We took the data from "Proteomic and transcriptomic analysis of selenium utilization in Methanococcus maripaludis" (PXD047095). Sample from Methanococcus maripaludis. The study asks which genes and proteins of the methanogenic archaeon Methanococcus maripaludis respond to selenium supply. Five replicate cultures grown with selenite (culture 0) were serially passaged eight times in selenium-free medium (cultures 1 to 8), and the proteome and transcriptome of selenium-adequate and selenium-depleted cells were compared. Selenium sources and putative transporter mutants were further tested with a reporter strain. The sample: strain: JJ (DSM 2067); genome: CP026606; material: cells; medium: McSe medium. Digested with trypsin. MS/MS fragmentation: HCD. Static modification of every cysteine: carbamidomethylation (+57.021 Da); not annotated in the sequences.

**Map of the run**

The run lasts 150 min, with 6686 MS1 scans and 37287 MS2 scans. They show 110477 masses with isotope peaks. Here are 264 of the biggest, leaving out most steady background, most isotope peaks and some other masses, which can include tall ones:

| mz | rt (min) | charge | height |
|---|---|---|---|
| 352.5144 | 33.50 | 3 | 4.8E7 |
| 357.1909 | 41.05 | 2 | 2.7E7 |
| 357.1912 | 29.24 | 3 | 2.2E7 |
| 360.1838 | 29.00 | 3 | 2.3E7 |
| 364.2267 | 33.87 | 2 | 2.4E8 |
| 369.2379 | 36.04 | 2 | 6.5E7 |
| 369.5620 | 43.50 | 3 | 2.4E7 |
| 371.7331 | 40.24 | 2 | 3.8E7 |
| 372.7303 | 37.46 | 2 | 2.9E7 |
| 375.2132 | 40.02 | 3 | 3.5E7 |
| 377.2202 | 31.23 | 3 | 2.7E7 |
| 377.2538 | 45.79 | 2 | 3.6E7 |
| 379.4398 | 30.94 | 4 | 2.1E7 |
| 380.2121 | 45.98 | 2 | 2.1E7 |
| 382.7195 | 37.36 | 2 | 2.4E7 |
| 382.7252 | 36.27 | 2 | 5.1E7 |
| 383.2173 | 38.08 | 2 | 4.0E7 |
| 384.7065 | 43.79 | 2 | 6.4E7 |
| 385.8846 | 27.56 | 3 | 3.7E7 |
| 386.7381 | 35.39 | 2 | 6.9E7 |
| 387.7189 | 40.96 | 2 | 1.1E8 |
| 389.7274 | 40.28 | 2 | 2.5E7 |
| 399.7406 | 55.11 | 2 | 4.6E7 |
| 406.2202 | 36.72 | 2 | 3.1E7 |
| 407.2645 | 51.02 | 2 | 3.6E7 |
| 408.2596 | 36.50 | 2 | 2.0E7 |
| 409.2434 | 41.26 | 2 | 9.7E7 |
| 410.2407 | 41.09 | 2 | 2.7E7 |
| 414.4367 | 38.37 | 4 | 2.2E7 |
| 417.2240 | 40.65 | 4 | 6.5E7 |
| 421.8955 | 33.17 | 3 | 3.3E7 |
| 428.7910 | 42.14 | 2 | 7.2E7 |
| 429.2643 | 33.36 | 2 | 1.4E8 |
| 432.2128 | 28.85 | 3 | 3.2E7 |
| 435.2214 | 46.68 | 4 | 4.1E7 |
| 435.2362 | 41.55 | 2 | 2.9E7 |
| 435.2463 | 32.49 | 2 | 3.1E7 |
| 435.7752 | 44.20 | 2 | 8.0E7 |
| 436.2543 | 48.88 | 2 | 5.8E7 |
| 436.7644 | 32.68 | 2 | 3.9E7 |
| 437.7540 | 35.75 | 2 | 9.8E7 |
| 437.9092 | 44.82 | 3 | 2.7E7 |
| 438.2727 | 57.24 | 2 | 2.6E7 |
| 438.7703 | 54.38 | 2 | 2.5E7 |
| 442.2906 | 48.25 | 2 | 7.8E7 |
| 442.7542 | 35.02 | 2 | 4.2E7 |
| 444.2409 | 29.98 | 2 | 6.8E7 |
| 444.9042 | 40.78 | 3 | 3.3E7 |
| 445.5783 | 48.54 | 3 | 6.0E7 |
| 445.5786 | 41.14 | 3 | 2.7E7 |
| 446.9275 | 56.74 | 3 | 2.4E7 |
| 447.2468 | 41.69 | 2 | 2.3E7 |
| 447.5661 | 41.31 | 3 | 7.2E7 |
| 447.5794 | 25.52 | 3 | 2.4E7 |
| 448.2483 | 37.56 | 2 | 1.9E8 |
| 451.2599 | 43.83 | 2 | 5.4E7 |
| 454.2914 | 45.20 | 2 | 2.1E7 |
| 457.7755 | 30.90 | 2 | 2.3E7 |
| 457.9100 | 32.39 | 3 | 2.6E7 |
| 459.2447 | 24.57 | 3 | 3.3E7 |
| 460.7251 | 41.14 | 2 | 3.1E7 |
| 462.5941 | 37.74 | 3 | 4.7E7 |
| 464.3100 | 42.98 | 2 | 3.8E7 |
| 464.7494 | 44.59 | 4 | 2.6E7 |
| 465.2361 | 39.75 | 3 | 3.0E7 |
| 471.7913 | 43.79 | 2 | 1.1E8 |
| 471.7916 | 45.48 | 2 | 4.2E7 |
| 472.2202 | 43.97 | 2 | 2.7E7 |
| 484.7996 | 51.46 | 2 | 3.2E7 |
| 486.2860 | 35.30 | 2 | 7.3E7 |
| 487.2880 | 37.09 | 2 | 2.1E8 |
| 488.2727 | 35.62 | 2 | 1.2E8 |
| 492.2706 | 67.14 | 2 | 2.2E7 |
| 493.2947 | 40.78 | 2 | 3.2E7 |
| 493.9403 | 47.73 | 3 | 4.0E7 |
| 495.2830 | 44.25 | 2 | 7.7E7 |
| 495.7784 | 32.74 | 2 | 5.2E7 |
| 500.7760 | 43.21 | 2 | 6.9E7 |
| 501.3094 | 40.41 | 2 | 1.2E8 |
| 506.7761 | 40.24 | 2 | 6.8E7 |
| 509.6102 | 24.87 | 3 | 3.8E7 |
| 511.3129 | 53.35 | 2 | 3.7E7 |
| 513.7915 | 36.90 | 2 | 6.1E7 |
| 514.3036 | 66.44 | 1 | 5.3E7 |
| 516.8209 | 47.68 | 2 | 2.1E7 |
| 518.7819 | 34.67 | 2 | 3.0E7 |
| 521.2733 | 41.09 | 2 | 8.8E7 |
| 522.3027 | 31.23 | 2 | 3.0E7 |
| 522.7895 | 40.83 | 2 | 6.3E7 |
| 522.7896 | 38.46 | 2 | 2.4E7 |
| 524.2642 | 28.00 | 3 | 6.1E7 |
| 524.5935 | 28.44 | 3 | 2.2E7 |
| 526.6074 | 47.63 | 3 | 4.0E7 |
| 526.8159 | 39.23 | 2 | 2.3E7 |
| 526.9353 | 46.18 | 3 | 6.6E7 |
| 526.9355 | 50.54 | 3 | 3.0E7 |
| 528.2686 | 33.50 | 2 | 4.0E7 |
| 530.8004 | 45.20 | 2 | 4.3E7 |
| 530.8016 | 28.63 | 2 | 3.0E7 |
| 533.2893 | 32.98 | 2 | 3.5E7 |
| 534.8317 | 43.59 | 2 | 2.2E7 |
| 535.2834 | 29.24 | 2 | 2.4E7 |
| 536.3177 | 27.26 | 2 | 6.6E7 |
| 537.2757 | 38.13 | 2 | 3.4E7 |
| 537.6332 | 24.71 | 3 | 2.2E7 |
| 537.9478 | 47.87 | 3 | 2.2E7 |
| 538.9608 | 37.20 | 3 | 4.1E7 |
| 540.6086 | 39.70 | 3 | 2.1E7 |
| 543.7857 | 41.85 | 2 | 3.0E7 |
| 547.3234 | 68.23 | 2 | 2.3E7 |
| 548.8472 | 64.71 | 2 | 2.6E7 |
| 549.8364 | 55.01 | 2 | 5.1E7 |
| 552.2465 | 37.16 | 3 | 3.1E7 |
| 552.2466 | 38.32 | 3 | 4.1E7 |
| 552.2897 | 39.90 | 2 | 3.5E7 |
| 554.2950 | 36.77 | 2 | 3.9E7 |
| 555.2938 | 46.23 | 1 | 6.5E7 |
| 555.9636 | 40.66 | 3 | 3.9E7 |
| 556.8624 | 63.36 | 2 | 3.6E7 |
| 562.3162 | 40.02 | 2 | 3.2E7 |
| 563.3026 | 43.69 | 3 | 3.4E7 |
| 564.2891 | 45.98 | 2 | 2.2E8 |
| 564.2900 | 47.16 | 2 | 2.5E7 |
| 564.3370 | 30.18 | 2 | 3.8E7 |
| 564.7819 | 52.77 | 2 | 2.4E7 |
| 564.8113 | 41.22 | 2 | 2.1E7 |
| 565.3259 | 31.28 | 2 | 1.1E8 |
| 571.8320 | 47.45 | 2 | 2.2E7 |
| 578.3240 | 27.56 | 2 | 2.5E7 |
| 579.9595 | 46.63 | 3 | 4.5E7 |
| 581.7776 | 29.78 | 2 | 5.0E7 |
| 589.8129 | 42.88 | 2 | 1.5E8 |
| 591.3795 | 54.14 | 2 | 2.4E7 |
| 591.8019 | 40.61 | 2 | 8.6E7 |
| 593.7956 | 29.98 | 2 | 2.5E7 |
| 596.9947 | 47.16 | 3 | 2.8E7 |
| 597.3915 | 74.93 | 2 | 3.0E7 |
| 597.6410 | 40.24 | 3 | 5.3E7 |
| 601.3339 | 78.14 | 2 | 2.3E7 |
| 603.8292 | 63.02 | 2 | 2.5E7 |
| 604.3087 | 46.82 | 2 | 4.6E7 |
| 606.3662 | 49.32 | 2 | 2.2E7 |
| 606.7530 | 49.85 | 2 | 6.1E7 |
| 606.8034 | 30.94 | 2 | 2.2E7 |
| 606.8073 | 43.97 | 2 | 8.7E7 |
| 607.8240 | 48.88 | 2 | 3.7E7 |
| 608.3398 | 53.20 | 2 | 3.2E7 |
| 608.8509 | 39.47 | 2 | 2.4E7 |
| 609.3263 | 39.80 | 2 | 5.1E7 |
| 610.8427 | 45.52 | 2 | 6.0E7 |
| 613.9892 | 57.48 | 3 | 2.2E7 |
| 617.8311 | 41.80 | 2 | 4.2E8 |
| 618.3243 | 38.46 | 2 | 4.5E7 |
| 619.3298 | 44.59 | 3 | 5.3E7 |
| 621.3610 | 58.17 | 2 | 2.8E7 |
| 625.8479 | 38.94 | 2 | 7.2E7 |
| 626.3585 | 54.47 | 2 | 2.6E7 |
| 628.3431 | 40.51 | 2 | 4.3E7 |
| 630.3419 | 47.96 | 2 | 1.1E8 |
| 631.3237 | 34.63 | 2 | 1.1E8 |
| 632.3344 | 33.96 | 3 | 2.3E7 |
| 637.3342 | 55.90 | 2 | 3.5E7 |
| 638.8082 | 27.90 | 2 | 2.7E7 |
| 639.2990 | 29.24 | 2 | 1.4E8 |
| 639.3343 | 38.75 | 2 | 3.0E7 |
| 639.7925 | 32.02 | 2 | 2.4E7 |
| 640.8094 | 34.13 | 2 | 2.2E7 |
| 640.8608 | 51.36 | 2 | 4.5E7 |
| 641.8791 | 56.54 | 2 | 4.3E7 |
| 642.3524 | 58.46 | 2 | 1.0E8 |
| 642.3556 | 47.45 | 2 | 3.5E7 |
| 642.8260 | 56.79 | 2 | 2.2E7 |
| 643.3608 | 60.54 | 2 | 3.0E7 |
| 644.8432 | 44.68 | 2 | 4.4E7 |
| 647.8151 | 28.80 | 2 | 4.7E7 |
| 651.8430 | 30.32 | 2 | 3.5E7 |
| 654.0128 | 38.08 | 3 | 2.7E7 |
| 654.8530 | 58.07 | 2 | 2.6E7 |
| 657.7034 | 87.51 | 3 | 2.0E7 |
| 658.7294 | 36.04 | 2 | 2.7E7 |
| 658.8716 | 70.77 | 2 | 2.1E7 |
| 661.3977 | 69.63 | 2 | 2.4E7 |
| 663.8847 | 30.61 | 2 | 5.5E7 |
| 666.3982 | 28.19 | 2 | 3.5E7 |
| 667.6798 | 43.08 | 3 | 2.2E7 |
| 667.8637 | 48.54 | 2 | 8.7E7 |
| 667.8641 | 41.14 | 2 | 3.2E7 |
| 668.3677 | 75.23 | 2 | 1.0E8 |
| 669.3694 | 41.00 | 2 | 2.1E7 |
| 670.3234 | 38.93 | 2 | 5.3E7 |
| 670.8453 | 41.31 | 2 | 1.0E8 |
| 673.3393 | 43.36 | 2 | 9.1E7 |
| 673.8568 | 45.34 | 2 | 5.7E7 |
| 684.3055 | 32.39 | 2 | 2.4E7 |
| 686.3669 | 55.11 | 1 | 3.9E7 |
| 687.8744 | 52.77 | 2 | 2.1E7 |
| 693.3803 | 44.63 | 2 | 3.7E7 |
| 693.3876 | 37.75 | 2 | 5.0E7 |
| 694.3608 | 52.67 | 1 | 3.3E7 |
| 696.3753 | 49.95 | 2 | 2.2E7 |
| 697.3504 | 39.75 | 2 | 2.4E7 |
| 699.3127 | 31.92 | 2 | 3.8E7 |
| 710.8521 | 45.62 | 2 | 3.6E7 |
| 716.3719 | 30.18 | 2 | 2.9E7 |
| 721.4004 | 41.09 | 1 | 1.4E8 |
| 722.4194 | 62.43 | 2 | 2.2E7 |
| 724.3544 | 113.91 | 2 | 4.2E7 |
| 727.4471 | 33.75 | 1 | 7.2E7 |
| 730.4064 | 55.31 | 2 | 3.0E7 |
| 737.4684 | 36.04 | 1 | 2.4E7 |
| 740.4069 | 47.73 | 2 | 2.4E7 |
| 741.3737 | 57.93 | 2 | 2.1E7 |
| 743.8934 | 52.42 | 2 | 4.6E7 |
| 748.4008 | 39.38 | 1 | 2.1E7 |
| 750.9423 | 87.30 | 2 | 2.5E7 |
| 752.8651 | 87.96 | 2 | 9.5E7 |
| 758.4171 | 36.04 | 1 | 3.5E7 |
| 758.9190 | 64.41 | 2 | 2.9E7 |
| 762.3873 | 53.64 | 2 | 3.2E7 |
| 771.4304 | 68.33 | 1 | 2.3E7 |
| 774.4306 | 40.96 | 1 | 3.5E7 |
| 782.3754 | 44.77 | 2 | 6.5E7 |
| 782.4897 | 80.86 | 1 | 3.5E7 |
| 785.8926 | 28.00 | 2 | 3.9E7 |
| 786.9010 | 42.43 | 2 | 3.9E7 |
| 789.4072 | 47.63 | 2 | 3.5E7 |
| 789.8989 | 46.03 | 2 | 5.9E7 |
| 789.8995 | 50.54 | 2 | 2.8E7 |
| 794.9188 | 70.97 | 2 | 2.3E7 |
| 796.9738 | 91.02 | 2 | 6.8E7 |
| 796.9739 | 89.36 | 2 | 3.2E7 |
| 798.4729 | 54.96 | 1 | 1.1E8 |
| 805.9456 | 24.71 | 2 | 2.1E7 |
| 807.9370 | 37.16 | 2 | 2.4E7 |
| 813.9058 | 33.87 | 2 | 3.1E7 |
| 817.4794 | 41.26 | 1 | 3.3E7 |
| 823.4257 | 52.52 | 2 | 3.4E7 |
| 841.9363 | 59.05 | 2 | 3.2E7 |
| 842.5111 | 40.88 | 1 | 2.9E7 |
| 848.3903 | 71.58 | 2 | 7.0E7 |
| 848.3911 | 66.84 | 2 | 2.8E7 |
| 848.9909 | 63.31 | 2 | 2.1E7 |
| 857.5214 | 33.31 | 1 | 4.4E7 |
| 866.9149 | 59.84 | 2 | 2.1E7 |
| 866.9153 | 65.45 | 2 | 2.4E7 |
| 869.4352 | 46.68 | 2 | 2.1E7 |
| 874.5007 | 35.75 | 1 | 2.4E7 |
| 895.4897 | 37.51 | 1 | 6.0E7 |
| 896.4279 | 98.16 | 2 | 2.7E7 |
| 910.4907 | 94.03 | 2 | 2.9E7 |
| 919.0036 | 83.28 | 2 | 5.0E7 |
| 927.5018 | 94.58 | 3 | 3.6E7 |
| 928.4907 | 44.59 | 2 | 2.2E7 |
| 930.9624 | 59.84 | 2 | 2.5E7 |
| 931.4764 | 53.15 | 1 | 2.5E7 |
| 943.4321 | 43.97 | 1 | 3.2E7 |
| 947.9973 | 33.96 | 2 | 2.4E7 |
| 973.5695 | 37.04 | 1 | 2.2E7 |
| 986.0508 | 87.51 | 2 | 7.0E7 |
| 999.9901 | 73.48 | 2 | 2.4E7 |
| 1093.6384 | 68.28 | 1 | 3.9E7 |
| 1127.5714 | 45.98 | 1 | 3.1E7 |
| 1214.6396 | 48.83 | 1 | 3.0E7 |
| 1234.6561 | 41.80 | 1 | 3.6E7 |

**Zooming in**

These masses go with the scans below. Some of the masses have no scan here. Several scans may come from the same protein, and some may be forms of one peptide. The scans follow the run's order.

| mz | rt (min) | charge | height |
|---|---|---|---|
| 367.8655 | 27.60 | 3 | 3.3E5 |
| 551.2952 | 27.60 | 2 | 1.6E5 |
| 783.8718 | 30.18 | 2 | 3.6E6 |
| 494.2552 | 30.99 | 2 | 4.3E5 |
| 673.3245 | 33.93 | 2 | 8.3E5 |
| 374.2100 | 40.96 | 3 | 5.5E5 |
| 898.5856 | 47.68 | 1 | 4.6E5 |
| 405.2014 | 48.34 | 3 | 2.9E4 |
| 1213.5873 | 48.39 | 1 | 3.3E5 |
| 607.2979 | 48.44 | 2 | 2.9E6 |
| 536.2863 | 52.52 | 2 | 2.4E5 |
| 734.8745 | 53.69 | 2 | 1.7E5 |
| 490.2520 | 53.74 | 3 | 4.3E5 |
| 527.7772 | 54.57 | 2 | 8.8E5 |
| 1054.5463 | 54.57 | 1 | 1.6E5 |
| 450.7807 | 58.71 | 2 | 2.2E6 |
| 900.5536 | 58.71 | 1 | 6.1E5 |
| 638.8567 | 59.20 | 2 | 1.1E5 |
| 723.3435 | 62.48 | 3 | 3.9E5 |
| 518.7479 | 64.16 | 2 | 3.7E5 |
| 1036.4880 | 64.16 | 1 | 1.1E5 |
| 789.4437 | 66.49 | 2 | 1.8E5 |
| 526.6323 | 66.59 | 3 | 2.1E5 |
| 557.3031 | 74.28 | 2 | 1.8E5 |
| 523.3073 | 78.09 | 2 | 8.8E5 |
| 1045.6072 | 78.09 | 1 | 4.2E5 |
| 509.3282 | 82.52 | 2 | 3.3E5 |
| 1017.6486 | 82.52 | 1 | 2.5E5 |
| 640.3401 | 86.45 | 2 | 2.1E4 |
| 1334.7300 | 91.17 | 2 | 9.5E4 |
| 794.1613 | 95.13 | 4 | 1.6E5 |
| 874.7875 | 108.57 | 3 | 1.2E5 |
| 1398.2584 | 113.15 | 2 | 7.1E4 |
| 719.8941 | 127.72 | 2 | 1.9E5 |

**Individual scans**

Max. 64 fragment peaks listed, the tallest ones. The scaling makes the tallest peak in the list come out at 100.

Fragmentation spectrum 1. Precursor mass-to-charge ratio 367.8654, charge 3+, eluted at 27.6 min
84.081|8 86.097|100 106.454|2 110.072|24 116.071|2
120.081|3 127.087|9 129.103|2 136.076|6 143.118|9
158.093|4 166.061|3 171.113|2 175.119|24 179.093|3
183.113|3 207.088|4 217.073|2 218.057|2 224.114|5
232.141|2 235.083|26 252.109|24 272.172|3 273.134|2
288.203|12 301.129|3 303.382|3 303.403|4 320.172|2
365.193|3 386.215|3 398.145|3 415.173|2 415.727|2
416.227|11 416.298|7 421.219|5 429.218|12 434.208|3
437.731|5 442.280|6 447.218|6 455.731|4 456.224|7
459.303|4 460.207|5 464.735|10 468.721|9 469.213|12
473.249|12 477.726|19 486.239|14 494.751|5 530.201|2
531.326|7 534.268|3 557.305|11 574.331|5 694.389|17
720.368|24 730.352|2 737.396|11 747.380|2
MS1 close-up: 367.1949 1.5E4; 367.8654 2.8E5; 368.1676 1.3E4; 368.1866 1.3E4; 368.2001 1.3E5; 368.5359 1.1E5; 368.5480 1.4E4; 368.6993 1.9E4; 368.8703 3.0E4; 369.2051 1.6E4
Peptide call: INHYDK(+43.01)IR
Match confidence: 0.90
Next best: none found
Protein: Nickel insertion protein (HNP92_001126, A0A7J9S4V1)
Peak identities: 86.10 Imm-L/I | 110.07 Imm-H | 136.08 Imm-Y | 158.09 y_1-NH3 | 175.12 y_1 | 224.11 internal NH-CO | 252.11 internal NH | 273.13 internal HY-CO | 288.20 y_2 | 301.13 internal HY | 365.19 b_3 | 415.17 internal NHY | 429.22 y_6-NH3++ | 437.73 y_6++ | 442.28 y_3-NH3 | 459.30 y_3 | 486.24 y_7-NH3++ | 494.75 y_7++ | 530.20 internal NHYD | 557.31 y_4-NH3 | 574.33 y_4 | 720.37 y_5-NH3 | 737.40 y_5

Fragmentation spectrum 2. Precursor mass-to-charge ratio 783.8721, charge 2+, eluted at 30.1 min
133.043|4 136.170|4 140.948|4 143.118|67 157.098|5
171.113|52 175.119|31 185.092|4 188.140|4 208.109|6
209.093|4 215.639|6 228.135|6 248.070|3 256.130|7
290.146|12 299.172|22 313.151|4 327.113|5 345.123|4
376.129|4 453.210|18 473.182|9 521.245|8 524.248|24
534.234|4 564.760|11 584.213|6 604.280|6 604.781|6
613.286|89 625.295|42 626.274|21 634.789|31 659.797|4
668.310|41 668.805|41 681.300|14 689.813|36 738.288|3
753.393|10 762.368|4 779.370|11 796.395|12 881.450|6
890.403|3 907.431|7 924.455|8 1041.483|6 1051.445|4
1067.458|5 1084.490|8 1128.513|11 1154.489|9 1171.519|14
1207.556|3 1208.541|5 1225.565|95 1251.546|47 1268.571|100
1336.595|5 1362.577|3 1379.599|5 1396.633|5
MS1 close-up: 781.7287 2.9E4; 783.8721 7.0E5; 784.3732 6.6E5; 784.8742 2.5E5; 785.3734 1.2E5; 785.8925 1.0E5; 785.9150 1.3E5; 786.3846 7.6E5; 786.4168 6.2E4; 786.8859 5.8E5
Peptide call: none found

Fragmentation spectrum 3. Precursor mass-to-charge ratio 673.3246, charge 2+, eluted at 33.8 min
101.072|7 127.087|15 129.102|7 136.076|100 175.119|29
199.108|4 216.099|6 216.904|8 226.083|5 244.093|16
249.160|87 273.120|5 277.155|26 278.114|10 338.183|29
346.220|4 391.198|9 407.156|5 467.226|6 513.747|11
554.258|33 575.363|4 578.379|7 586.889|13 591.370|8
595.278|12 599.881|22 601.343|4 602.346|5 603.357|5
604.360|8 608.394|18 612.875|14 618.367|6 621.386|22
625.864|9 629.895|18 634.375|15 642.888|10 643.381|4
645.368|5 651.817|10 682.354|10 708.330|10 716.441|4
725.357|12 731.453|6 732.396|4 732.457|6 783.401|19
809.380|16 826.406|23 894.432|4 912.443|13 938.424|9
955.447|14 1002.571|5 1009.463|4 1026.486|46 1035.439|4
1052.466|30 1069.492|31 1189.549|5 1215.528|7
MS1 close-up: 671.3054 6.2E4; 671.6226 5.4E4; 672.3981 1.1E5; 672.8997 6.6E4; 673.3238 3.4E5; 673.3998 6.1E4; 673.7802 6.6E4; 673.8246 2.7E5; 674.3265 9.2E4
Peptide call: LYNETK(+43.01)SEYR
Match confidence: 0.85
Next best: none found
Protein: UvrABC system protein A (uvrA, A0A2L1C8I6)
Peak identities: 136.08 Imm-Y | 175.12 y_1 | 216.10 internal NE-CO | 226.08 internal NE-H2O | 244.09 internal NE | 249.16 a_2 | 277.16 b_2 | 278.11 internal YN | 338.18 y_2 | 391.20 b_3 | 407.16 internal YNE | 467.23 y_3 | 554.26 y_4 | 708.33 y_5-NH3 | 725.36 y_5 | 809.38 y_6-NH3 | 826.41 y_6 | 938.42 y_7-NH3 | 955.45 y_7 | 1052.47 y_8-NH3 | 1069.49 y_8 | 1215.53 y_9-NH3

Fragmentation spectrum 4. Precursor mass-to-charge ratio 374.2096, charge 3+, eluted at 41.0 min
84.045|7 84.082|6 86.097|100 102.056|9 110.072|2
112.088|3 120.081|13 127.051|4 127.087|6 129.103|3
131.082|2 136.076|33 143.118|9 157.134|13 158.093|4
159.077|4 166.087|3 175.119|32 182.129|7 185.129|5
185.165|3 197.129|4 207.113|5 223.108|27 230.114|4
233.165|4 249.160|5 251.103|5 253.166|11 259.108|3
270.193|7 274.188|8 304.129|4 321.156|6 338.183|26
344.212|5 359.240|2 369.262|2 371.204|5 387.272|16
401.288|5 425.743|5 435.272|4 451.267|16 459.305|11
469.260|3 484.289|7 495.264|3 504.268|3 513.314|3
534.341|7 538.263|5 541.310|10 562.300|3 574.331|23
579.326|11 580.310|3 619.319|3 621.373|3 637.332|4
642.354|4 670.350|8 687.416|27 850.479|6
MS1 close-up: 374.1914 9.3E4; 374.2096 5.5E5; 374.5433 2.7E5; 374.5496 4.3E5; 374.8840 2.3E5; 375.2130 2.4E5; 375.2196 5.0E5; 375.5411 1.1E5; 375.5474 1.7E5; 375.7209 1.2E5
Peptide call: IRVN(+0.98)GEIYR
Match confidence: 0.99
Next best: none found
Protein: UvrABC system protein A (uvrA, A0A2L1C8I6)
Peak identities: 84.05 Imm-E-H2O | 86.10 Imm-L/I | 102.06 Imm-E | 112.09 Imm-R-NH3 | 127.09 b_2-NH3++ | 136.08 Imm-Y | 158.09 y_1-NH3 | 175.12 y_1 | 253.17 b_2-NH3 | 270.19 b_2 | 321.16 y_2-NH3 | 338.18 y_2 | 369.26 b_3 | 371.20 internal RVN(+0.98) | 451.27 y_3 | 484.29 b_4 | 495.26 y_8-H2O++ | 504.27 y_8++ | 513.31 a_5 | 541.31 b_5 | 562.30 y_4-H2O | 580.31 y_4 | 619.32 y_5-H2O | 637.33 y_5 | 642.35 a_6 | 670.35 b_6

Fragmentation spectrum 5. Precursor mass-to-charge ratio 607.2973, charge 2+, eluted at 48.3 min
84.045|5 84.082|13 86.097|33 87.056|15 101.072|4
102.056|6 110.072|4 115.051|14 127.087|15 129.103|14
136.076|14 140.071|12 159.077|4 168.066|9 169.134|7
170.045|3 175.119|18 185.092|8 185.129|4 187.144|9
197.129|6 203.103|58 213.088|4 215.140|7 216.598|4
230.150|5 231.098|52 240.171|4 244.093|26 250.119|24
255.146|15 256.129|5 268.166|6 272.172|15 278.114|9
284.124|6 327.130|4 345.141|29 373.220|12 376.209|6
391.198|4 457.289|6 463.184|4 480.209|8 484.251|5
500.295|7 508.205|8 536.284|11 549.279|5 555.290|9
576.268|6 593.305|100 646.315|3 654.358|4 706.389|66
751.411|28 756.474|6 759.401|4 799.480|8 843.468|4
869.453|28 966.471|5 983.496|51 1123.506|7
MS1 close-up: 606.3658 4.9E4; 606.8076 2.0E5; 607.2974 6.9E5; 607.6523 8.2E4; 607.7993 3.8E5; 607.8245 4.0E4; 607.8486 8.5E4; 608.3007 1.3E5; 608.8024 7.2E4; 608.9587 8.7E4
Peptide call: TENYLGYTPR
Match confidence: 0.99
Next best: none found
Protein: ADP-L-glycero-D-manno-heptose-6-epimerase (hldD, A0A2L1CCP3)
Peak identities: 84.05 Imm-E-H2O | 86.10 Imm-L/I | 87.06 Imm-N | 102.06 Imm-E | 136.08 Imm-Y | 175.12 y_1 | 203.10 a_2 | 213.09 b_2-H2O | 231.10 b_2 | 244.09 internal EN | 250.12 internal NY-CO | 255.15 y_2-NH3 | 272.17 y_2 | 278.11 internal NY | 327.13 b_3-H2O | 345.14 b_3 | 373.22 y_3 | 391.20 internal NYL | 480.21 a_4 | 508.21 b_4 | 536.28 y_4 | 593.31 y_5 | 706.39 y_6 | 869.45 y_7 | 966.47 y_8-NH3 | 983.50 y_8

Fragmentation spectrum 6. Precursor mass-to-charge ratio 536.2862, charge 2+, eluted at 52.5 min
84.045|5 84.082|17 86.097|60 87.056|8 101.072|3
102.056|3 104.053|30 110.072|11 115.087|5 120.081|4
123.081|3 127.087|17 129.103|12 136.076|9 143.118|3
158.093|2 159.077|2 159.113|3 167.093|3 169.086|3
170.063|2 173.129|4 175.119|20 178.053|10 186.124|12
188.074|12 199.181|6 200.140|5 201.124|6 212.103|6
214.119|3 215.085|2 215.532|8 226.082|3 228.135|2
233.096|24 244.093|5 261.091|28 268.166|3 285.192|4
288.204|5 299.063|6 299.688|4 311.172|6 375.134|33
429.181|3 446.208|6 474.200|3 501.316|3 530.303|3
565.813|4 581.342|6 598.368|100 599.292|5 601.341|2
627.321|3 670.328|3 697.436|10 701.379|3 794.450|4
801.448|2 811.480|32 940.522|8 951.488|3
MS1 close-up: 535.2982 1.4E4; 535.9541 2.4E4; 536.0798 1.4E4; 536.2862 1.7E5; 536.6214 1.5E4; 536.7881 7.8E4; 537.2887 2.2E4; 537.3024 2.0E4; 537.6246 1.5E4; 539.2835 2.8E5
Peptide call: MENVPNVLR
Match confidence: 0.99
Next best: none found
Protein: Nickel insertion protein (HNP92_001126, A0A7J9S4V1)
Peak identities: 84.05 Imm-E-H2O | 86.10 Imm-L/I | 87.06 Imm-N | 102.06 Imm-E | 104.05 Imm-M | 158.09 y_1-NH3 | 175.12 y_1 | 186.12 internal NV-CO | 212.10 internal PN | 214.12 internal NV | 226.08 internal EN-H2O | 233.10 a_2 | 244.09 internal EN | 261.09 b_2 | 288.20 y_2 | 299.69 y_5++ | 311.17 internal NVP | 375.13 b_3 | 446.21 a_4 | 474.20 b_4 | 501.32 y_4 | 581.34 y_5-NH3 | 598.37 y_5 | 697.44 y_6 | 794.45 y_7-NH3 | 811.48 y_7 | 940.52 y_8

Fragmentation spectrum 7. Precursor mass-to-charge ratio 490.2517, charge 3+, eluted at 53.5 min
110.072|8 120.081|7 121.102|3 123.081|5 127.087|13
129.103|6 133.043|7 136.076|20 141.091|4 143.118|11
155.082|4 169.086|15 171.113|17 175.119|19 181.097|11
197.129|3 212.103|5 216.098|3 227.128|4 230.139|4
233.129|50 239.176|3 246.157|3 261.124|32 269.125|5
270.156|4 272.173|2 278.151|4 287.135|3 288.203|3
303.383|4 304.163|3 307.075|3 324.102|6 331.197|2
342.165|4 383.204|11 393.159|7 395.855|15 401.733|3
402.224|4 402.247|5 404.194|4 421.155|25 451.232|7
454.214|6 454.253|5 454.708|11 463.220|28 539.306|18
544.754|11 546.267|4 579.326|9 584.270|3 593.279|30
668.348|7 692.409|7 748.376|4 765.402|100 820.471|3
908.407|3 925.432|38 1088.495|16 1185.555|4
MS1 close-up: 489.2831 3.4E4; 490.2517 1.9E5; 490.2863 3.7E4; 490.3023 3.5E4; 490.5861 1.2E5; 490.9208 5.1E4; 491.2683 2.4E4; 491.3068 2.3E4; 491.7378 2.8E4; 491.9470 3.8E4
Peptide call: IGIPYCPEHNIR
Match confidence: 0.99
Next best: none found
Protein: UvrABC system protein A (uvrA, A0A2L1C8I6)
Peak identities: 110.07 Imm-H | 133.04 Imm-C(cam) | 136.08 Imm-Y | 143.12 a_2 | 171.11 b_2 | 175.12 y_1 | 233.13 internal PY-CO | 261.12 internal PY | 270.16 y_4++ | 288.20 y_2 | 324.10 internal YC | 383.20 y_6++ | 395.86 y_9+++ | 402.25 y_3 | 421.16 internal PYC | 454.21 y_7-H2O++ | 454.71 y_7-NH3++ | 463.22 y_7++ | 539.31 y_4 | 544.75 y_8++ | 584.27 y_9-H2O++ | 593.28 y_9++ | 668.35 y_5 | 748.38 y_6-NH3 | 765.40 y_6 | 908.41 y_7-NH3 | 925.43 y_7 | 1088.50 y_8 | 1185.56 y_9

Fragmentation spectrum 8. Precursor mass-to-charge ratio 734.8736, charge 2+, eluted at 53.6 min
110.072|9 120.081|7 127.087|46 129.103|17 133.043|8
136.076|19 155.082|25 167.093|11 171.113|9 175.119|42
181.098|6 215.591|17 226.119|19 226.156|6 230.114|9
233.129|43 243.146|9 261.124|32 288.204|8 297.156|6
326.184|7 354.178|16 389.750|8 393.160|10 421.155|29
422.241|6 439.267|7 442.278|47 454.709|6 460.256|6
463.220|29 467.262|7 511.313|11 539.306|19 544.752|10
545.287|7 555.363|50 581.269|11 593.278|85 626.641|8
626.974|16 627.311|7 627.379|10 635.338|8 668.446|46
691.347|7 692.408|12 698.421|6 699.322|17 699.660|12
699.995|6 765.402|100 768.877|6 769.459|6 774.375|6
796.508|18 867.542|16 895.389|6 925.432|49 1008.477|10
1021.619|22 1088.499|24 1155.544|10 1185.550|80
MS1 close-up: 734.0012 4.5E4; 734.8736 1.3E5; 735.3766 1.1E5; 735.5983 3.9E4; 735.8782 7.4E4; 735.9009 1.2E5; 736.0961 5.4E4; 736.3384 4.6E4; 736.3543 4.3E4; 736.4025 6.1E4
Same neutral mass as scan 7, at another charge and at about the same time. Recurring here: that scan's y_4, y_6, y_7, y_7++, y_8, y_8++, y_9 and y_9++.
Peptide call: IGIPYCPEHNIR
Match confidence: 0.99
Next best: none found
Protein: UvrABC system protein A (uvrA, A0A2L1C8I6)
Peak identities: 110.07 Imm-H | 133.04 Imm-C(cam) | 136.08 Imm-Y | 171.11 b_2 | 175.12 y_1 | 288.20 y_2 | 421.16 internal PYC | 454.71 y_7-NH3++ | 463.22 y_7++ | 539.31 y_4 | 544.75 y_8++ | 593.28 y_9++ | 765.40 y_6 | 925.43 y_7 | 1088.50 y_8 | 1185.55 y_9

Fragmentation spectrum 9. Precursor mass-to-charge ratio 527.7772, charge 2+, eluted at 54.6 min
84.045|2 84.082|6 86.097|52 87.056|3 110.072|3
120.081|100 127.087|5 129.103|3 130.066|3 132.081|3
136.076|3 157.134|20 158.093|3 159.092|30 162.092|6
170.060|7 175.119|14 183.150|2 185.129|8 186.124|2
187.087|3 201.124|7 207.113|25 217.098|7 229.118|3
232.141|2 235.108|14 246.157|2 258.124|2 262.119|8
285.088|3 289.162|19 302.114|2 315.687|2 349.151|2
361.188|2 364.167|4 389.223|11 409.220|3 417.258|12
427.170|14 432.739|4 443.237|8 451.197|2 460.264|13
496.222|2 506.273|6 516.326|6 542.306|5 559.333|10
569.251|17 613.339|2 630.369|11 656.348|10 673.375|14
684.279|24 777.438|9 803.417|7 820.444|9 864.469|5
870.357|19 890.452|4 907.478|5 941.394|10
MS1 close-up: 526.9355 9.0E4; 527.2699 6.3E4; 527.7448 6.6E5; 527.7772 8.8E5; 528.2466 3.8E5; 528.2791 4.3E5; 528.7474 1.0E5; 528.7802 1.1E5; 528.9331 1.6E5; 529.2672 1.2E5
Peptide call: FSFNVK(+43.01)GGR
Match confidence: 0.90
Next best: none found
Protein: UvrABC system protein A (uvrA, A0A2L1C8I6)
Peak identities: 87.06 Imm-N | 120.08 Imm-F | 158.09 y_1-NH3 | 175.12 y_1 | 207.11 a_2 | 217.10 b_2-H2O | 232.14 y_2 | 235.11 b_2 | 262.12 internal FN | 289.16 y_3 | 349.15 internal SFN | 361.19 internal FNV | 364.17 b_3-H2O | 443.24 y_4-NH3 | 460.26 y_4 | 496.22 b_4 | 542.31 y_5-NH3 | 559.33 y_5 | 656.35 y_6-NH3 | 673.38 y_6 | 803.42 y_7-NH3 | 820.44 y_7 | 890.45 y_8-NH3 | 907.48 y_8

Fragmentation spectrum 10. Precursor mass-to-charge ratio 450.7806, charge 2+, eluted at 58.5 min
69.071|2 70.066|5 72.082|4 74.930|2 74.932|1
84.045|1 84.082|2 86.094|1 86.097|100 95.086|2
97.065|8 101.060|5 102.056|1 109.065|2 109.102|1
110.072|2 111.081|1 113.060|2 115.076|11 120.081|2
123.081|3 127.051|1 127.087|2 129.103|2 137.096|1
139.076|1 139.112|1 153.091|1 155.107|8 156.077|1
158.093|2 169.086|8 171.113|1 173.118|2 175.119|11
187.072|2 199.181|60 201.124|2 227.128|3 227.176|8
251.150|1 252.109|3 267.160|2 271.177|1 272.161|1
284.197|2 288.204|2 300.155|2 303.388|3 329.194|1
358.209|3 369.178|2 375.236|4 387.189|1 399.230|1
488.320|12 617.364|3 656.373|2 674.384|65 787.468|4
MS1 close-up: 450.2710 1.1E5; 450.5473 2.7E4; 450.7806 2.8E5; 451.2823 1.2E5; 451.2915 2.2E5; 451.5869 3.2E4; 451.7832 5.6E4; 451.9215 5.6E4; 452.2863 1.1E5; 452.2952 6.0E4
Peptide call: LIGEISLR
Match confidence: 0.99
Next best: none found
Protein: CBS domain-containing protein (HNP85_000562, A0A7J9NNN2)
Peak identities: 84.05 Imm-E-H2O | 86.10 Imm-L/I | 102.06 Imm-E | 158.09 y_1-NH3 | 171.11 internal IG | 175.12 y_1 | 187.07 internal GE | 199.18 a_2 | 201.12 internal IS | 227.18 b_2 | 271.18 y_2-NH3 | 284.20 b_3 | 288.20 y_2 | 300.16 internal IGE | 358.21 y_3-NH3 | 375.24 y_3 | 387.19 internal GEIS | 488.32 y_4 | 617.36 y_5 | 656.37 y_6-H2O | 674.38 y_6 | 787.47 y_7

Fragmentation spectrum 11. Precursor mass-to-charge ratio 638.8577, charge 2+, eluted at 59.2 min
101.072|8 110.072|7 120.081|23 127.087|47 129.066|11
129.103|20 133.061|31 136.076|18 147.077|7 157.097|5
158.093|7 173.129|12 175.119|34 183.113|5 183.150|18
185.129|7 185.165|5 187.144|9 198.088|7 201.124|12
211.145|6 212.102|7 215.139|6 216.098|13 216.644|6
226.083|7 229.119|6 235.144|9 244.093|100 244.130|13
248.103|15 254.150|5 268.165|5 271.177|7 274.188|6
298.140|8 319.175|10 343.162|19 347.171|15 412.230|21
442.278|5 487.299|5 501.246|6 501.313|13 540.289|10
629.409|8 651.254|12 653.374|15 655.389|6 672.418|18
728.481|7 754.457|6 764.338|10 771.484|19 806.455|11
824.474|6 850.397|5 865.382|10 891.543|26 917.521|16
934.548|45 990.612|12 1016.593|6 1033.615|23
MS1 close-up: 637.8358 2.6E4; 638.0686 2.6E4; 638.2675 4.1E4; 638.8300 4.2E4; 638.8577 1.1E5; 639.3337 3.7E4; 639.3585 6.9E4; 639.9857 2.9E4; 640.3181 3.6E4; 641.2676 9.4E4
Peptide call: DQVYVK(+43.01)NIVR
Match confidence: 0.90
Next best: none found
Protein: ADP-L-glycero-D-manno-heptose-6-epimerase (hldD, A0A2L1CCP3)
Peak identities: 101.07 Imm-Q | 136.08 Imm-Y | 158.09 y_1-NH3 | 175.12 y_1 | 216.10 a_2 | 226.08 b_2-H2O | 244.09 b_2 | 271.18 internal VK(+43.01) | 274.19 y_2 | 343.16 b_3 | 501.31 y_4 | 655.39 y_5-NH3 | 672.42 y_5 | 754.46 y_6-NH3 | 771.48 y_6 | 917.52 y_7-NH3 | 934.55 y_7 | 1016.59 y_8-NH3 | 1033.62 y_8

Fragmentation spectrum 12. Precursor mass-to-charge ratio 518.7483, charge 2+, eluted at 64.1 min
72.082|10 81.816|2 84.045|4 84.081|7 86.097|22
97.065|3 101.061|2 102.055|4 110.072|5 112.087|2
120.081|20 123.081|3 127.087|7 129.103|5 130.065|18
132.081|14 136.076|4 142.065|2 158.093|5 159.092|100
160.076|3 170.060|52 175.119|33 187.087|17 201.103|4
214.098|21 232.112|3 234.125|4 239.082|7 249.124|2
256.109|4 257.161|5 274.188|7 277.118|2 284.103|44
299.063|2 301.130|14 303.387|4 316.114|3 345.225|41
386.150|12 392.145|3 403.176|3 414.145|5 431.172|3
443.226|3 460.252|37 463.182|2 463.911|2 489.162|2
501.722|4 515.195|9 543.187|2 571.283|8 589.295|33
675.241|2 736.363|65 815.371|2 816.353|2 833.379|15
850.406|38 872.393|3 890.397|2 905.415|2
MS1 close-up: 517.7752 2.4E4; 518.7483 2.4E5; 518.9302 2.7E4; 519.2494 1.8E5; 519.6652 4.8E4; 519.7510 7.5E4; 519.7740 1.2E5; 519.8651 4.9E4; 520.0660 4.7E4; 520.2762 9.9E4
Peptide call: WNFEDAVR
Match confidence: 0.99
Next best: none found
Protein: ADP-L-glycero-D-manno-heptose-6-epimerase (hldD, A0A2L1CCP3)
Peak identities: 72.08 Imm-V | 84.05 Imm-E-H2O | 102.06 Imm-E | 112.09 Imm-R-NH3 | 120.08 Imm-F | 158.09 y_1-NH3 | 159.09 Imm-W | 175.12 y_1 | 249.12 internal FE-CO | 257.16 y_2-NH3 | 274.19 y_2 | 277.12 internal FE | 284.10 b_2-NH3 | 301.13 b_2 | 316.11 internal EDA | 345.23 y_3 | 392.15 internal FED | 431.17 b_3-NH3 | 443.23 y_4-NH3 | 460.25 y_4 | 463.18 internal FEDA | 571.28 y_5-H2O | 589.30 y_5 | 675.24 b_5-NH3 | 736.36 y_6 | 833.38 y_7-NH3 | 850.41 y_7

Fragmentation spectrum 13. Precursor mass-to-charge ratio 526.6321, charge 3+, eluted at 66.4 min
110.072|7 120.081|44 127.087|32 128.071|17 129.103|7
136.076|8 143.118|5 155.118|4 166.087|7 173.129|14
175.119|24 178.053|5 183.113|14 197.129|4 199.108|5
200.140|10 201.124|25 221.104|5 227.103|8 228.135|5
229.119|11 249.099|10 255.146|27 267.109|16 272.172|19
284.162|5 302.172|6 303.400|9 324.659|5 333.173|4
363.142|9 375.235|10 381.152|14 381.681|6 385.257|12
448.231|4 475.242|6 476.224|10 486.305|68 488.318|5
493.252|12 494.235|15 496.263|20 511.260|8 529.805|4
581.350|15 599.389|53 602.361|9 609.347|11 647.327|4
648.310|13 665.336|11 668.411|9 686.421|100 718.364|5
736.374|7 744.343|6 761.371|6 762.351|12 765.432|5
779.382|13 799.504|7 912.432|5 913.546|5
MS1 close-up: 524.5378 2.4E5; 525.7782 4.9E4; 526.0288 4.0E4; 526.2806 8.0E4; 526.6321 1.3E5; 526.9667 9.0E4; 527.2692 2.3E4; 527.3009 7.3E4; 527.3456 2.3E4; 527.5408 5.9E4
Peptide call: EHNLK(+43.01)NISLTLPR
Match confidence: 0.90
Next best: none found
Protein: UvrABC system protein A (uvrA, A0A2L1C8I6)
Peak identities: 110.07 Imm-H | 173.13 internal IS-CO | 175.12 y_1 | 183.11 internal IS-H2O | 200.14 internal NL-CO | 201.12 internal IS | 228.14 internal NL | 249.10 b_2-H2O | 255.15 y_2-NH3 | 267.11 b_2 | 272.17 y_2 | 284.16 internal SLT-H2O | 302.17 internal SLT | 324.66 b_5-NH3++ | 333.17 b_5++ | 363.14 b_3-H2O | 381.15 b_3 | 381.68 b_6-NH3++ | 385.26 y_3 | 476.22 b_4-H2O | 486.31 y_4 | 494.24 b_4 | 599.39 y_5 | 647.33 b_5-H2O | 648.31 b_5-NH3 | 665.34 b_5 | 668.41 y_6-H2O | 686.42 y_6 | 761.37 b_6-H2O | 762.35 b_6-NH3 | 779.38 b_6 | 799.50 y_7 | 913.55 y_8

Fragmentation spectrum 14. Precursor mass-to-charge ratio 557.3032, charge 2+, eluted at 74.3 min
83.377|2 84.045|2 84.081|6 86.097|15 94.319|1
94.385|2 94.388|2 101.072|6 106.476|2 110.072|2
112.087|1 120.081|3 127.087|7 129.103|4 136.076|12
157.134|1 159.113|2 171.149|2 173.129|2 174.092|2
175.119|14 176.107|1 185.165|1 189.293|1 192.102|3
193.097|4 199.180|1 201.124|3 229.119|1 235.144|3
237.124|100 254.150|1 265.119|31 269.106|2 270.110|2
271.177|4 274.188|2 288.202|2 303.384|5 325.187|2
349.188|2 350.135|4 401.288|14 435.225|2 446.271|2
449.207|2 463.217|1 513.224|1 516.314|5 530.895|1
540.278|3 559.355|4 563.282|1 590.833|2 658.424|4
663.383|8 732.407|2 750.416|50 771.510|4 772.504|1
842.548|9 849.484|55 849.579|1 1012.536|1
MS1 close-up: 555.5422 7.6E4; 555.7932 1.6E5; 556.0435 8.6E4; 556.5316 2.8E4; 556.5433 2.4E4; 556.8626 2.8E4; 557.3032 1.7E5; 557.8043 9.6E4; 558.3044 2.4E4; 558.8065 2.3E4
Peptide call: TYVSFDIIR
Match confidence: 0.99
Next best: none found
Protein: Cysteine--tRNA ligase (cysS, Q6LYD1)
Peak identities: 86.10 Imm-L/I | 112.09 Imm-R-NH3 | 120.08 Imm-F | 136.08 Imm-Y | 175.12 y_1 | 201.12 internal DI-CO | 229.12 internal DI | 237.12 a_2 | 265.12 b_2 | 271.18 y_2-NH3 | 288.20 y_2 | 350.14 internal SFD | 401.29 y_3 | 449.21 internal VSFD | 463.22 internal SFDI | 516.31 y_4 | 663.38 y_5 | 732.41 y_6-H2O | 750.42 y_6 | 849.48 y_7

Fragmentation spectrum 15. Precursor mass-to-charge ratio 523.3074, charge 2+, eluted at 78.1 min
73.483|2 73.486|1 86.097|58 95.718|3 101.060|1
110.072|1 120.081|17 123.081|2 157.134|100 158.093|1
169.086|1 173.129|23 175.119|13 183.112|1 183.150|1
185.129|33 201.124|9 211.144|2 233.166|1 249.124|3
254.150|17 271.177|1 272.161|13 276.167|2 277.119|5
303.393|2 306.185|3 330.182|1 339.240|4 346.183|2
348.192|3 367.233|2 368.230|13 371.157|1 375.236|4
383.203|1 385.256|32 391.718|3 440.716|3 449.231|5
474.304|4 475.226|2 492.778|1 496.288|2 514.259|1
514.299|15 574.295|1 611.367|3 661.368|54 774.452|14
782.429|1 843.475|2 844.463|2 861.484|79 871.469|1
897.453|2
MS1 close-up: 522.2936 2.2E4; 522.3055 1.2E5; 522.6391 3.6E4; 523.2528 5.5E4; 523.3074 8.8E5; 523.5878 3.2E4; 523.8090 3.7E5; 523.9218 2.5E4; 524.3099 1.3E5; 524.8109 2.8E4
Peptide call: AISLFEPLR
Match confidence: 0.99
Next best: none found
Protein: 5'-nucleotidase SurE (surE, Q6LYE0)
Peak identities: 86.10 Imm-L/I | 120.08 Imm-F | 157.13 a_2 | 158.09 y_1-NH3 | 173.13 internal IS-CO | 175.12 y_1 | 183.11 internal IS-H2O | 183.15 internal PL-CO | 185.13 b_2 | 201.12 internal IS | 211.14 internal PL | 249.12 internal FE-CO | 254.15 b_3-H2O | 271.18 y_2-NH3 | 272.16 b_3 | 277.12 internal FE | 330.18 internal SLF-H2O | 348.19 internal SLF | 367.23 b_4-H2O | 368.23 y_3-NH3 | 385.26 y_3 | 496.29 y_4-H2O | 514.30 y_4 | 774.45 y_6 | 843.48 y_7-H2O | 844.46 y_7-NH3 | 861.48 y_7

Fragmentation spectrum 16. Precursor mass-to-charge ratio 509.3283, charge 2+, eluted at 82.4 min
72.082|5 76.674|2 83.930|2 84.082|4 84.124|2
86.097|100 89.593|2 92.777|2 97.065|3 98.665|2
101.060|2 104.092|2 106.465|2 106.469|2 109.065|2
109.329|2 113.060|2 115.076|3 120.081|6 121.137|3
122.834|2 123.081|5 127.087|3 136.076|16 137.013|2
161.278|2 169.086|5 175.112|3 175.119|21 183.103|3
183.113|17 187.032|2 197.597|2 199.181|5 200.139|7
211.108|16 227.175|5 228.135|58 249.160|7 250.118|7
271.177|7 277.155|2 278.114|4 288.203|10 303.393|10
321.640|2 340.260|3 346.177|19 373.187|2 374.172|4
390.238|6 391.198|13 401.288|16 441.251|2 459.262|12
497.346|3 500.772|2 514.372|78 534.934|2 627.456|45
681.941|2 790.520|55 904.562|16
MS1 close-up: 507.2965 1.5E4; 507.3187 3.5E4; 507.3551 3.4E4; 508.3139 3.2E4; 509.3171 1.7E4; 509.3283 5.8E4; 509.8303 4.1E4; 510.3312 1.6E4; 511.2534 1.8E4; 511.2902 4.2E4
Peptide call: LNYILILR
Match confidence: 0.99
Next best: none found
Protein: HEAT repeat protein (HNP85_000740, A0A8T4H090)
Peak identities: 86.10 Imm-L/I | 136.08 Imm-Y | 175.12 y_1 | 199.18 internal IL-CO | 200.14 a_2 | 211.11 b_2-NH3 | 227.18 internal IL | 228.14 b_2 | 249.16 internal YI-CO | 250.12 internal NY-CO | 271.18 y_2-NH3 | 277.16 internal YI | 278.11 internal NY | 288.20 y_2 | 340.26 internal ILI | 373.19 b_3-H2O | 374.17 b_3-NH3 | 390.24 internal YIL | 391.20 b_3 | 401.29 y_3 | 497.35 y_4-NH3 | 514.37 y_4 | 627.46 y_5 | 790.52 y_6 | 904.56 y_7

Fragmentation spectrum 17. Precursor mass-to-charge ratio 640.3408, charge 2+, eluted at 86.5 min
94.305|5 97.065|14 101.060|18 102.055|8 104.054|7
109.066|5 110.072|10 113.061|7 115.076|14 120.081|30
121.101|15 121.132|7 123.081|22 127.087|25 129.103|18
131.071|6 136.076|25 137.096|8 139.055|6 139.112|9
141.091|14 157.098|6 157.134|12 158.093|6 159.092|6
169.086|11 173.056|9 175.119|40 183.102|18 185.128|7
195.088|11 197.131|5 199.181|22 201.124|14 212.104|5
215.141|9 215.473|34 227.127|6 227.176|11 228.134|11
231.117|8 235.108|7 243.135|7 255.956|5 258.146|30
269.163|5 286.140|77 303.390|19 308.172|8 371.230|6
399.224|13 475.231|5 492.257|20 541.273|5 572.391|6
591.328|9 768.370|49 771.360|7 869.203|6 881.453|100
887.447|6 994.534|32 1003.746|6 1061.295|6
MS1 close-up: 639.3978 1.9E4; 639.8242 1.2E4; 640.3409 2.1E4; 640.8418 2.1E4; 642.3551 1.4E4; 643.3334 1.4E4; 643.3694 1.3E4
Peptide call: DGLIIEFGPYR
Match confidence: 0.99
Next best: none found
Protein: Protein H0S71_07740 (H0S71_07740, A0A8T3W8A6)
Peak identities: 102.06 Imm-E | 120.08 Imm-F | 136.08 Imm-Y | 158.09 y_1-NH3 | 173.06 b_2 | 175.12 y_1 | 199.18 internal LI-CO | 215.14 internal IE-CO | 227.18 internal LI | 243.14 internal IE | 258.15 a_3 | 286.14 b_3 | 371.23 a_4 | 399.22 b_4 | 475.23 y_4-NH3 | 492.26 y_4 | 768.37 y_6 | 881.45 y_7 | 994.53 y_8

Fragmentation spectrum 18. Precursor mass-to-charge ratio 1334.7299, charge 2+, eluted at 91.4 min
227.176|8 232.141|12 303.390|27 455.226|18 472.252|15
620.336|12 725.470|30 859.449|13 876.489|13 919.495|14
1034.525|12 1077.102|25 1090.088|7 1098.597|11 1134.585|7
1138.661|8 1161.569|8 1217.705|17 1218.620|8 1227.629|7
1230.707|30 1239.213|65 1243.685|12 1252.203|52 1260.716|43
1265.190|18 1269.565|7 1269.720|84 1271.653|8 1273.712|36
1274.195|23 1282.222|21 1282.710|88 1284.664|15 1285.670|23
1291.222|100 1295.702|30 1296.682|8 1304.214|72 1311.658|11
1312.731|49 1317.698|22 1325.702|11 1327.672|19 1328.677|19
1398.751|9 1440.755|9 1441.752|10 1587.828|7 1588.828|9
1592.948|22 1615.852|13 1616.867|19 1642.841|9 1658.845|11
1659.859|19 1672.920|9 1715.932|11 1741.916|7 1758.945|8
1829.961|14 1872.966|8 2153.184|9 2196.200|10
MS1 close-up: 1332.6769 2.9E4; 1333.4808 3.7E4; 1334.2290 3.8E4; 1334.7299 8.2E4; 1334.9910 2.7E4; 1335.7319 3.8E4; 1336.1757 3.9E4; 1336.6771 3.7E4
Peptide call: unknown

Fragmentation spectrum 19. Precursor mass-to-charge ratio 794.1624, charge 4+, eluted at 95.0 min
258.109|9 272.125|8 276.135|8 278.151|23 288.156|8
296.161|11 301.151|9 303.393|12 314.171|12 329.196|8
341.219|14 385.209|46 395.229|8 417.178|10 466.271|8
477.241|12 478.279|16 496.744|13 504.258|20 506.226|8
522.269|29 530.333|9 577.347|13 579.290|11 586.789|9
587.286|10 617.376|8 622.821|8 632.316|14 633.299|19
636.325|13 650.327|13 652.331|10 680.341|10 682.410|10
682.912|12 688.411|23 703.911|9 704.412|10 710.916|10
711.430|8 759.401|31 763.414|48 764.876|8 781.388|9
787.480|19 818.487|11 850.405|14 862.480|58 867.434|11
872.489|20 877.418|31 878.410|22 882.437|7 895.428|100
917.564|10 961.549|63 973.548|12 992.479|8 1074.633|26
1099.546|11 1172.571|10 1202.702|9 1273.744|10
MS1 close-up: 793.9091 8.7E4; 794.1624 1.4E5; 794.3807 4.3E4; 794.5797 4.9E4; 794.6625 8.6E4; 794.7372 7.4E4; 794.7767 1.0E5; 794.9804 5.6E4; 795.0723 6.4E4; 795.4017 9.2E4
Peptide call: (+27.99)-ISMDHGIIPSPAPATLEILCKHEIKCSK
Match confidence: 0.15
Next best: IS(+27.99)MDHGIIPSPAPATLEILCKHEIKCSK (confidence 0.15)
Too few site-determining ions to place the modification firmly.
Protein: Nickel insertion protein (HNP92_001126, A0A7J9S4V1), if the peptide is right
Peak identities (first sequence): 395.23 internal IPSP | 496.74 b_9++ | 504.26 y_4-H2O | 522.27 y_4 | 867.43 a_8 | 877.42 b_8-H2O | 895.43 b_8 | 992.48 b_9

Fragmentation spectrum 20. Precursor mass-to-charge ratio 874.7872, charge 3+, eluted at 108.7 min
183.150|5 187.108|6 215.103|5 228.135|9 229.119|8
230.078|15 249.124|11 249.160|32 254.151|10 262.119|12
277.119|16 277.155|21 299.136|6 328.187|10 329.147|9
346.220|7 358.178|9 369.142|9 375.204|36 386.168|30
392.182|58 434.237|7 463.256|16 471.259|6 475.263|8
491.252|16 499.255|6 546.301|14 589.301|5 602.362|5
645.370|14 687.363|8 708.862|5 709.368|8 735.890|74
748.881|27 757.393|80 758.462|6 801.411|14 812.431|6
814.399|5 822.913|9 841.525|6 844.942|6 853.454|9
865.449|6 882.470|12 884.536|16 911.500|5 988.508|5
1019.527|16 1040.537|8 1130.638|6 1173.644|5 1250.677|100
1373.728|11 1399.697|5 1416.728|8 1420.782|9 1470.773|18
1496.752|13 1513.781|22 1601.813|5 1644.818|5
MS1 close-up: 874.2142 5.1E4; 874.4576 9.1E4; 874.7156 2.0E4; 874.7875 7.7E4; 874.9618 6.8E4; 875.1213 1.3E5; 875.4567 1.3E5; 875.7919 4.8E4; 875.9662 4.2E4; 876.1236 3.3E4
Peptide call: YLDVINFIMPPEK(+43.01)HSTFIGTTR
Match confidence: 0.35
Next best: none found
Protein: CBS domain-containing protein (HNP85_000562, A0A7J9NNN2), if the peptide is right
Peak identities: 249.16 a_2 | 277.16 b_2 | 328.19 internal LDV | 375.20 internal INF | 392.18 b_3 | 434.24 y_4 | 463.26 a_4 | 491.25 b_4 | 708.86 y_12++ | 709.37 y_12++ iso1 | 748.88 y_13-NH3++ | 757.39 y_13++ | 814.40 y_14-NH3++ | 822.91 y_14++ | 865.45 b_7 | 882.47 y_8 | 1019.53 y_9 | 1399.70 y_12-NH3 | 1416.73 y_12 | 1496.75 y_13-NH3 | 1513.78 y_13 | 1644.82 y_14

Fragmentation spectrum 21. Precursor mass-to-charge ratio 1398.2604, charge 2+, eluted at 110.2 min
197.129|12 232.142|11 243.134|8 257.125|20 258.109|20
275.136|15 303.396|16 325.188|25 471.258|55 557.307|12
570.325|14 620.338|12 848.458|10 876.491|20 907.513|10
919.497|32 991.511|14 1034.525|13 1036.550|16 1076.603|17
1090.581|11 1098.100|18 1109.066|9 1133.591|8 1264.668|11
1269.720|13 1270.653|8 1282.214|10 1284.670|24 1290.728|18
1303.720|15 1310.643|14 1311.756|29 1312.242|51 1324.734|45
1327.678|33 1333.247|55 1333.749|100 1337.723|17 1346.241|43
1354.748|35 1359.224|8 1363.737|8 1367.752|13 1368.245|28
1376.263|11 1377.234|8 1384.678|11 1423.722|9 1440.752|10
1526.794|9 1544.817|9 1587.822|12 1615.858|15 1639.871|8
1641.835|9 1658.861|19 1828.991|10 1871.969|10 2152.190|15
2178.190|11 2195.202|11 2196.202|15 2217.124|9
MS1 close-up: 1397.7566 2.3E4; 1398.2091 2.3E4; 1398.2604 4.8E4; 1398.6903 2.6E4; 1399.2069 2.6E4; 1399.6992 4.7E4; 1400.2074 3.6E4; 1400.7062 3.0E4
Peptide call: LATQIGSNLTGVLYVLDEPSIGLHQR with an M+1 precursor
Match confidence: 0.25
Next best: LATQIGSN(+0.98)LTGVLYVLDEPSIGLHQR (confidence 0.20); LATQ(+0.98)IGSNLTGVLYVLDEPSIGLHQR (confidence 0.15)
Deamidation and a 13C precursor both add about 1 Da.
Protein: UvrABC system protein A (uvrA, A0A2L1C8I6), if the peptide is right
Peak identities (first sequence): 907.51 y_8 | 1036.55 y_9 | 1133.59 y_10-H2O | 1264.67 y_11 | 1363.74 y_12 | 1526.79 y_13 | 1639.87 y_14

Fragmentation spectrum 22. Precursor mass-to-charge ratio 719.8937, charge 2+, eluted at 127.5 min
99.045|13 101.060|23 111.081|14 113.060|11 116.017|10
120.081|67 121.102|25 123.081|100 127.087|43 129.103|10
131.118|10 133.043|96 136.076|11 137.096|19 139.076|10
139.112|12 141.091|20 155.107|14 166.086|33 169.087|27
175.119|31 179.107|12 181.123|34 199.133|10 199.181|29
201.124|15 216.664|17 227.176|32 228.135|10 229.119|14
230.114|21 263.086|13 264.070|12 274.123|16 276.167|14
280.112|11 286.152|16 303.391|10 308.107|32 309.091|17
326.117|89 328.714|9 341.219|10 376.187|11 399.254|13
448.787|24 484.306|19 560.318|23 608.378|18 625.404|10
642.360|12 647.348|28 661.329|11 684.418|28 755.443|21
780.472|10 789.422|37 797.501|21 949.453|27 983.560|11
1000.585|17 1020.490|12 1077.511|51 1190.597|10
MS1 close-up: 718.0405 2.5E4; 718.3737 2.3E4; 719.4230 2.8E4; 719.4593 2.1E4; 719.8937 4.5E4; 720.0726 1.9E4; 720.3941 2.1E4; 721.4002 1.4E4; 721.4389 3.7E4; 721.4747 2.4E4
Peptide call: ILINK(+43.01)FLDLCF
Match confidence: 0.90
Next best: none found
Protein: CBS domain-containing protein (HNP85_000562, A0A7J9NNN2)
Peak identities: 120.08 Imm-F | 133.04 Imm-C(cam) | 166.09 y_1 | 199.18 a_2 | 227.18 b_2 | 308.11 y_2-H2O | 326.12 y_2 | 341.22 internal LIN | 376.19 internal FLD | 608.38 b_5-NH3 | 625.40 b_5 | 755.44 b_6-NH3 | 983.56 b_8-NH3 | 1000.59 b_8

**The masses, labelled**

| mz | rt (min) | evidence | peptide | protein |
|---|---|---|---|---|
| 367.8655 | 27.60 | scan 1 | INHYDK(+43.01)IR | Nickel insertion protein (A0A7J9S4V1) |
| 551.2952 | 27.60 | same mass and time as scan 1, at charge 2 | INHYDK(+43.01)IR | Nickel insertion protein (A0A7J9S4V1) |
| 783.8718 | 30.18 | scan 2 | unlabelled | - |
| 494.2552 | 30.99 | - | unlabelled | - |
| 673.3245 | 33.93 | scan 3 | LYNETK(+43.01)SEYR | uvrA |
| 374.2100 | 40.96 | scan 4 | IRVN(+0.98)GEIYR | uvrA |
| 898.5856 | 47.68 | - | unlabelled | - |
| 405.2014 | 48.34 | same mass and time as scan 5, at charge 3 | TENYLGYTPR | hldD |
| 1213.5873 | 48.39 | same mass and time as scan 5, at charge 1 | TENYLGYTPR | hldD |
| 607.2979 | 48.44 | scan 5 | TENYLGYTPR | hldD |
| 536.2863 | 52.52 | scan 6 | MENVPNVLR | Nickel insertion protein (A0A7J9S4V1) |
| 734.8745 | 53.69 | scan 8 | IGIPYCPEHNIR | uvrA |
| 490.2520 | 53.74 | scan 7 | IGIPYCPEHNIR | uvrA |
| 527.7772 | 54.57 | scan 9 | FSFNVK(+43.01)GGR | uvrA |
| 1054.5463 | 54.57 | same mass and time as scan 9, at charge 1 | FSFNVK(+43.01)GGR | uvrA |
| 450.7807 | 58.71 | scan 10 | LIGEISLR | CBS domain-containing protein (A0A7J9NNN2) |
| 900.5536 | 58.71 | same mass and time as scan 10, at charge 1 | LIGEISLR | CBS domain-containing protein (A0A7J9NNN2) |
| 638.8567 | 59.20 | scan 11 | DQVYVK(+43.01)NIVR | hldD |
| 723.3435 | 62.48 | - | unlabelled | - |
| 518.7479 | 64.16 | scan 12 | WNFEDAVR | hldD |
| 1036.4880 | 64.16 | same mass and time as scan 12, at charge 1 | WNFEDAVR | hldD |
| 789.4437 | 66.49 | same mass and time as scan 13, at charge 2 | EHNLK(+43.01)NISLTLPR | uvrA |
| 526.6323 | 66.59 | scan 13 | EHNLK(+43.01)NISLTLPR | uvrA |
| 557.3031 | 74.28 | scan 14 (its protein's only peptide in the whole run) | TYVSFDIIR | cysS (rests on one peptide) |
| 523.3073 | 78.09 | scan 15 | AISLFEPLR | surE |
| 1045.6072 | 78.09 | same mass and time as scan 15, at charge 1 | AISLFEPLR | surE |
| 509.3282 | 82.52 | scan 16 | LNYILILR | HEAT repeat protein (A0A8T4H090) |
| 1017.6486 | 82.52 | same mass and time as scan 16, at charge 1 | LNYILILR | HEAT repeat protein (A0A8T4H090) |
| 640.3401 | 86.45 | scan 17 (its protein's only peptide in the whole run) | DGLIIEFGPYR | Protein H0S71_07740 (A0A8T3W8A6) (rests on one peptide) |
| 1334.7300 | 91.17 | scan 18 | unlabelled | - |
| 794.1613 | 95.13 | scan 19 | (+27.99)-ISMDHGIIPSPAPATLEILCKHEIKCSK (only a guess) | Nickel insertion protein (A0A7J9S4V1), if the peptide is right |
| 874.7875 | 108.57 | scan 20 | YLDVINFIMPPEK(+43.01)HSTFIGTTR (only a guess) | CBS domain-containing protein (A0A7J9NNN2), if the peptide is right |
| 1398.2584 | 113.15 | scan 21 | LATQIGSNLTGVLYVLDEPSIGLHQR with an M+1 precursor (only a guess) | uvrA, if the peptide is right |
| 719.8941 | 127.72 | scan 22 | ILINK(+43.01)FLDLCF | CBS domain-containing protein (A0A7J9NNN2) |

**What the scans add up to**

- Scans 1 and 6: 2 peptides of Nickel insertion protein (HNP92_001126, A0A7J9S4V1). These scans cover residues 235-243 and 330-337 of its 405 residues. Scan 19 may belong here too.
- Scans 3, 4, 7, 8, 9 and 13: 5 peptides of UvrABC system protein A (uvrA, A0A2L1C8I6). These scans cover residues 14-26, 118-129, 179-187, 386-395 and 742-750 of its 954 residues. Scan 21 may belong here too.
- Scans 5, 11 and 12: 3 peptides of ADP-L-glycero-D-manno-heptose-6-epimerase (hldD, A0A2L1CCP3). These scans cover residues 214-223 and 286-303 of its 316 residues.
- Scans 10 and 22: 2 peptides of CBS domain-containing protein (HNP85_000562, A0A7J9NNN2). These scans cover residues 140-158 of its 158 residues. Scan 20 may belong here too.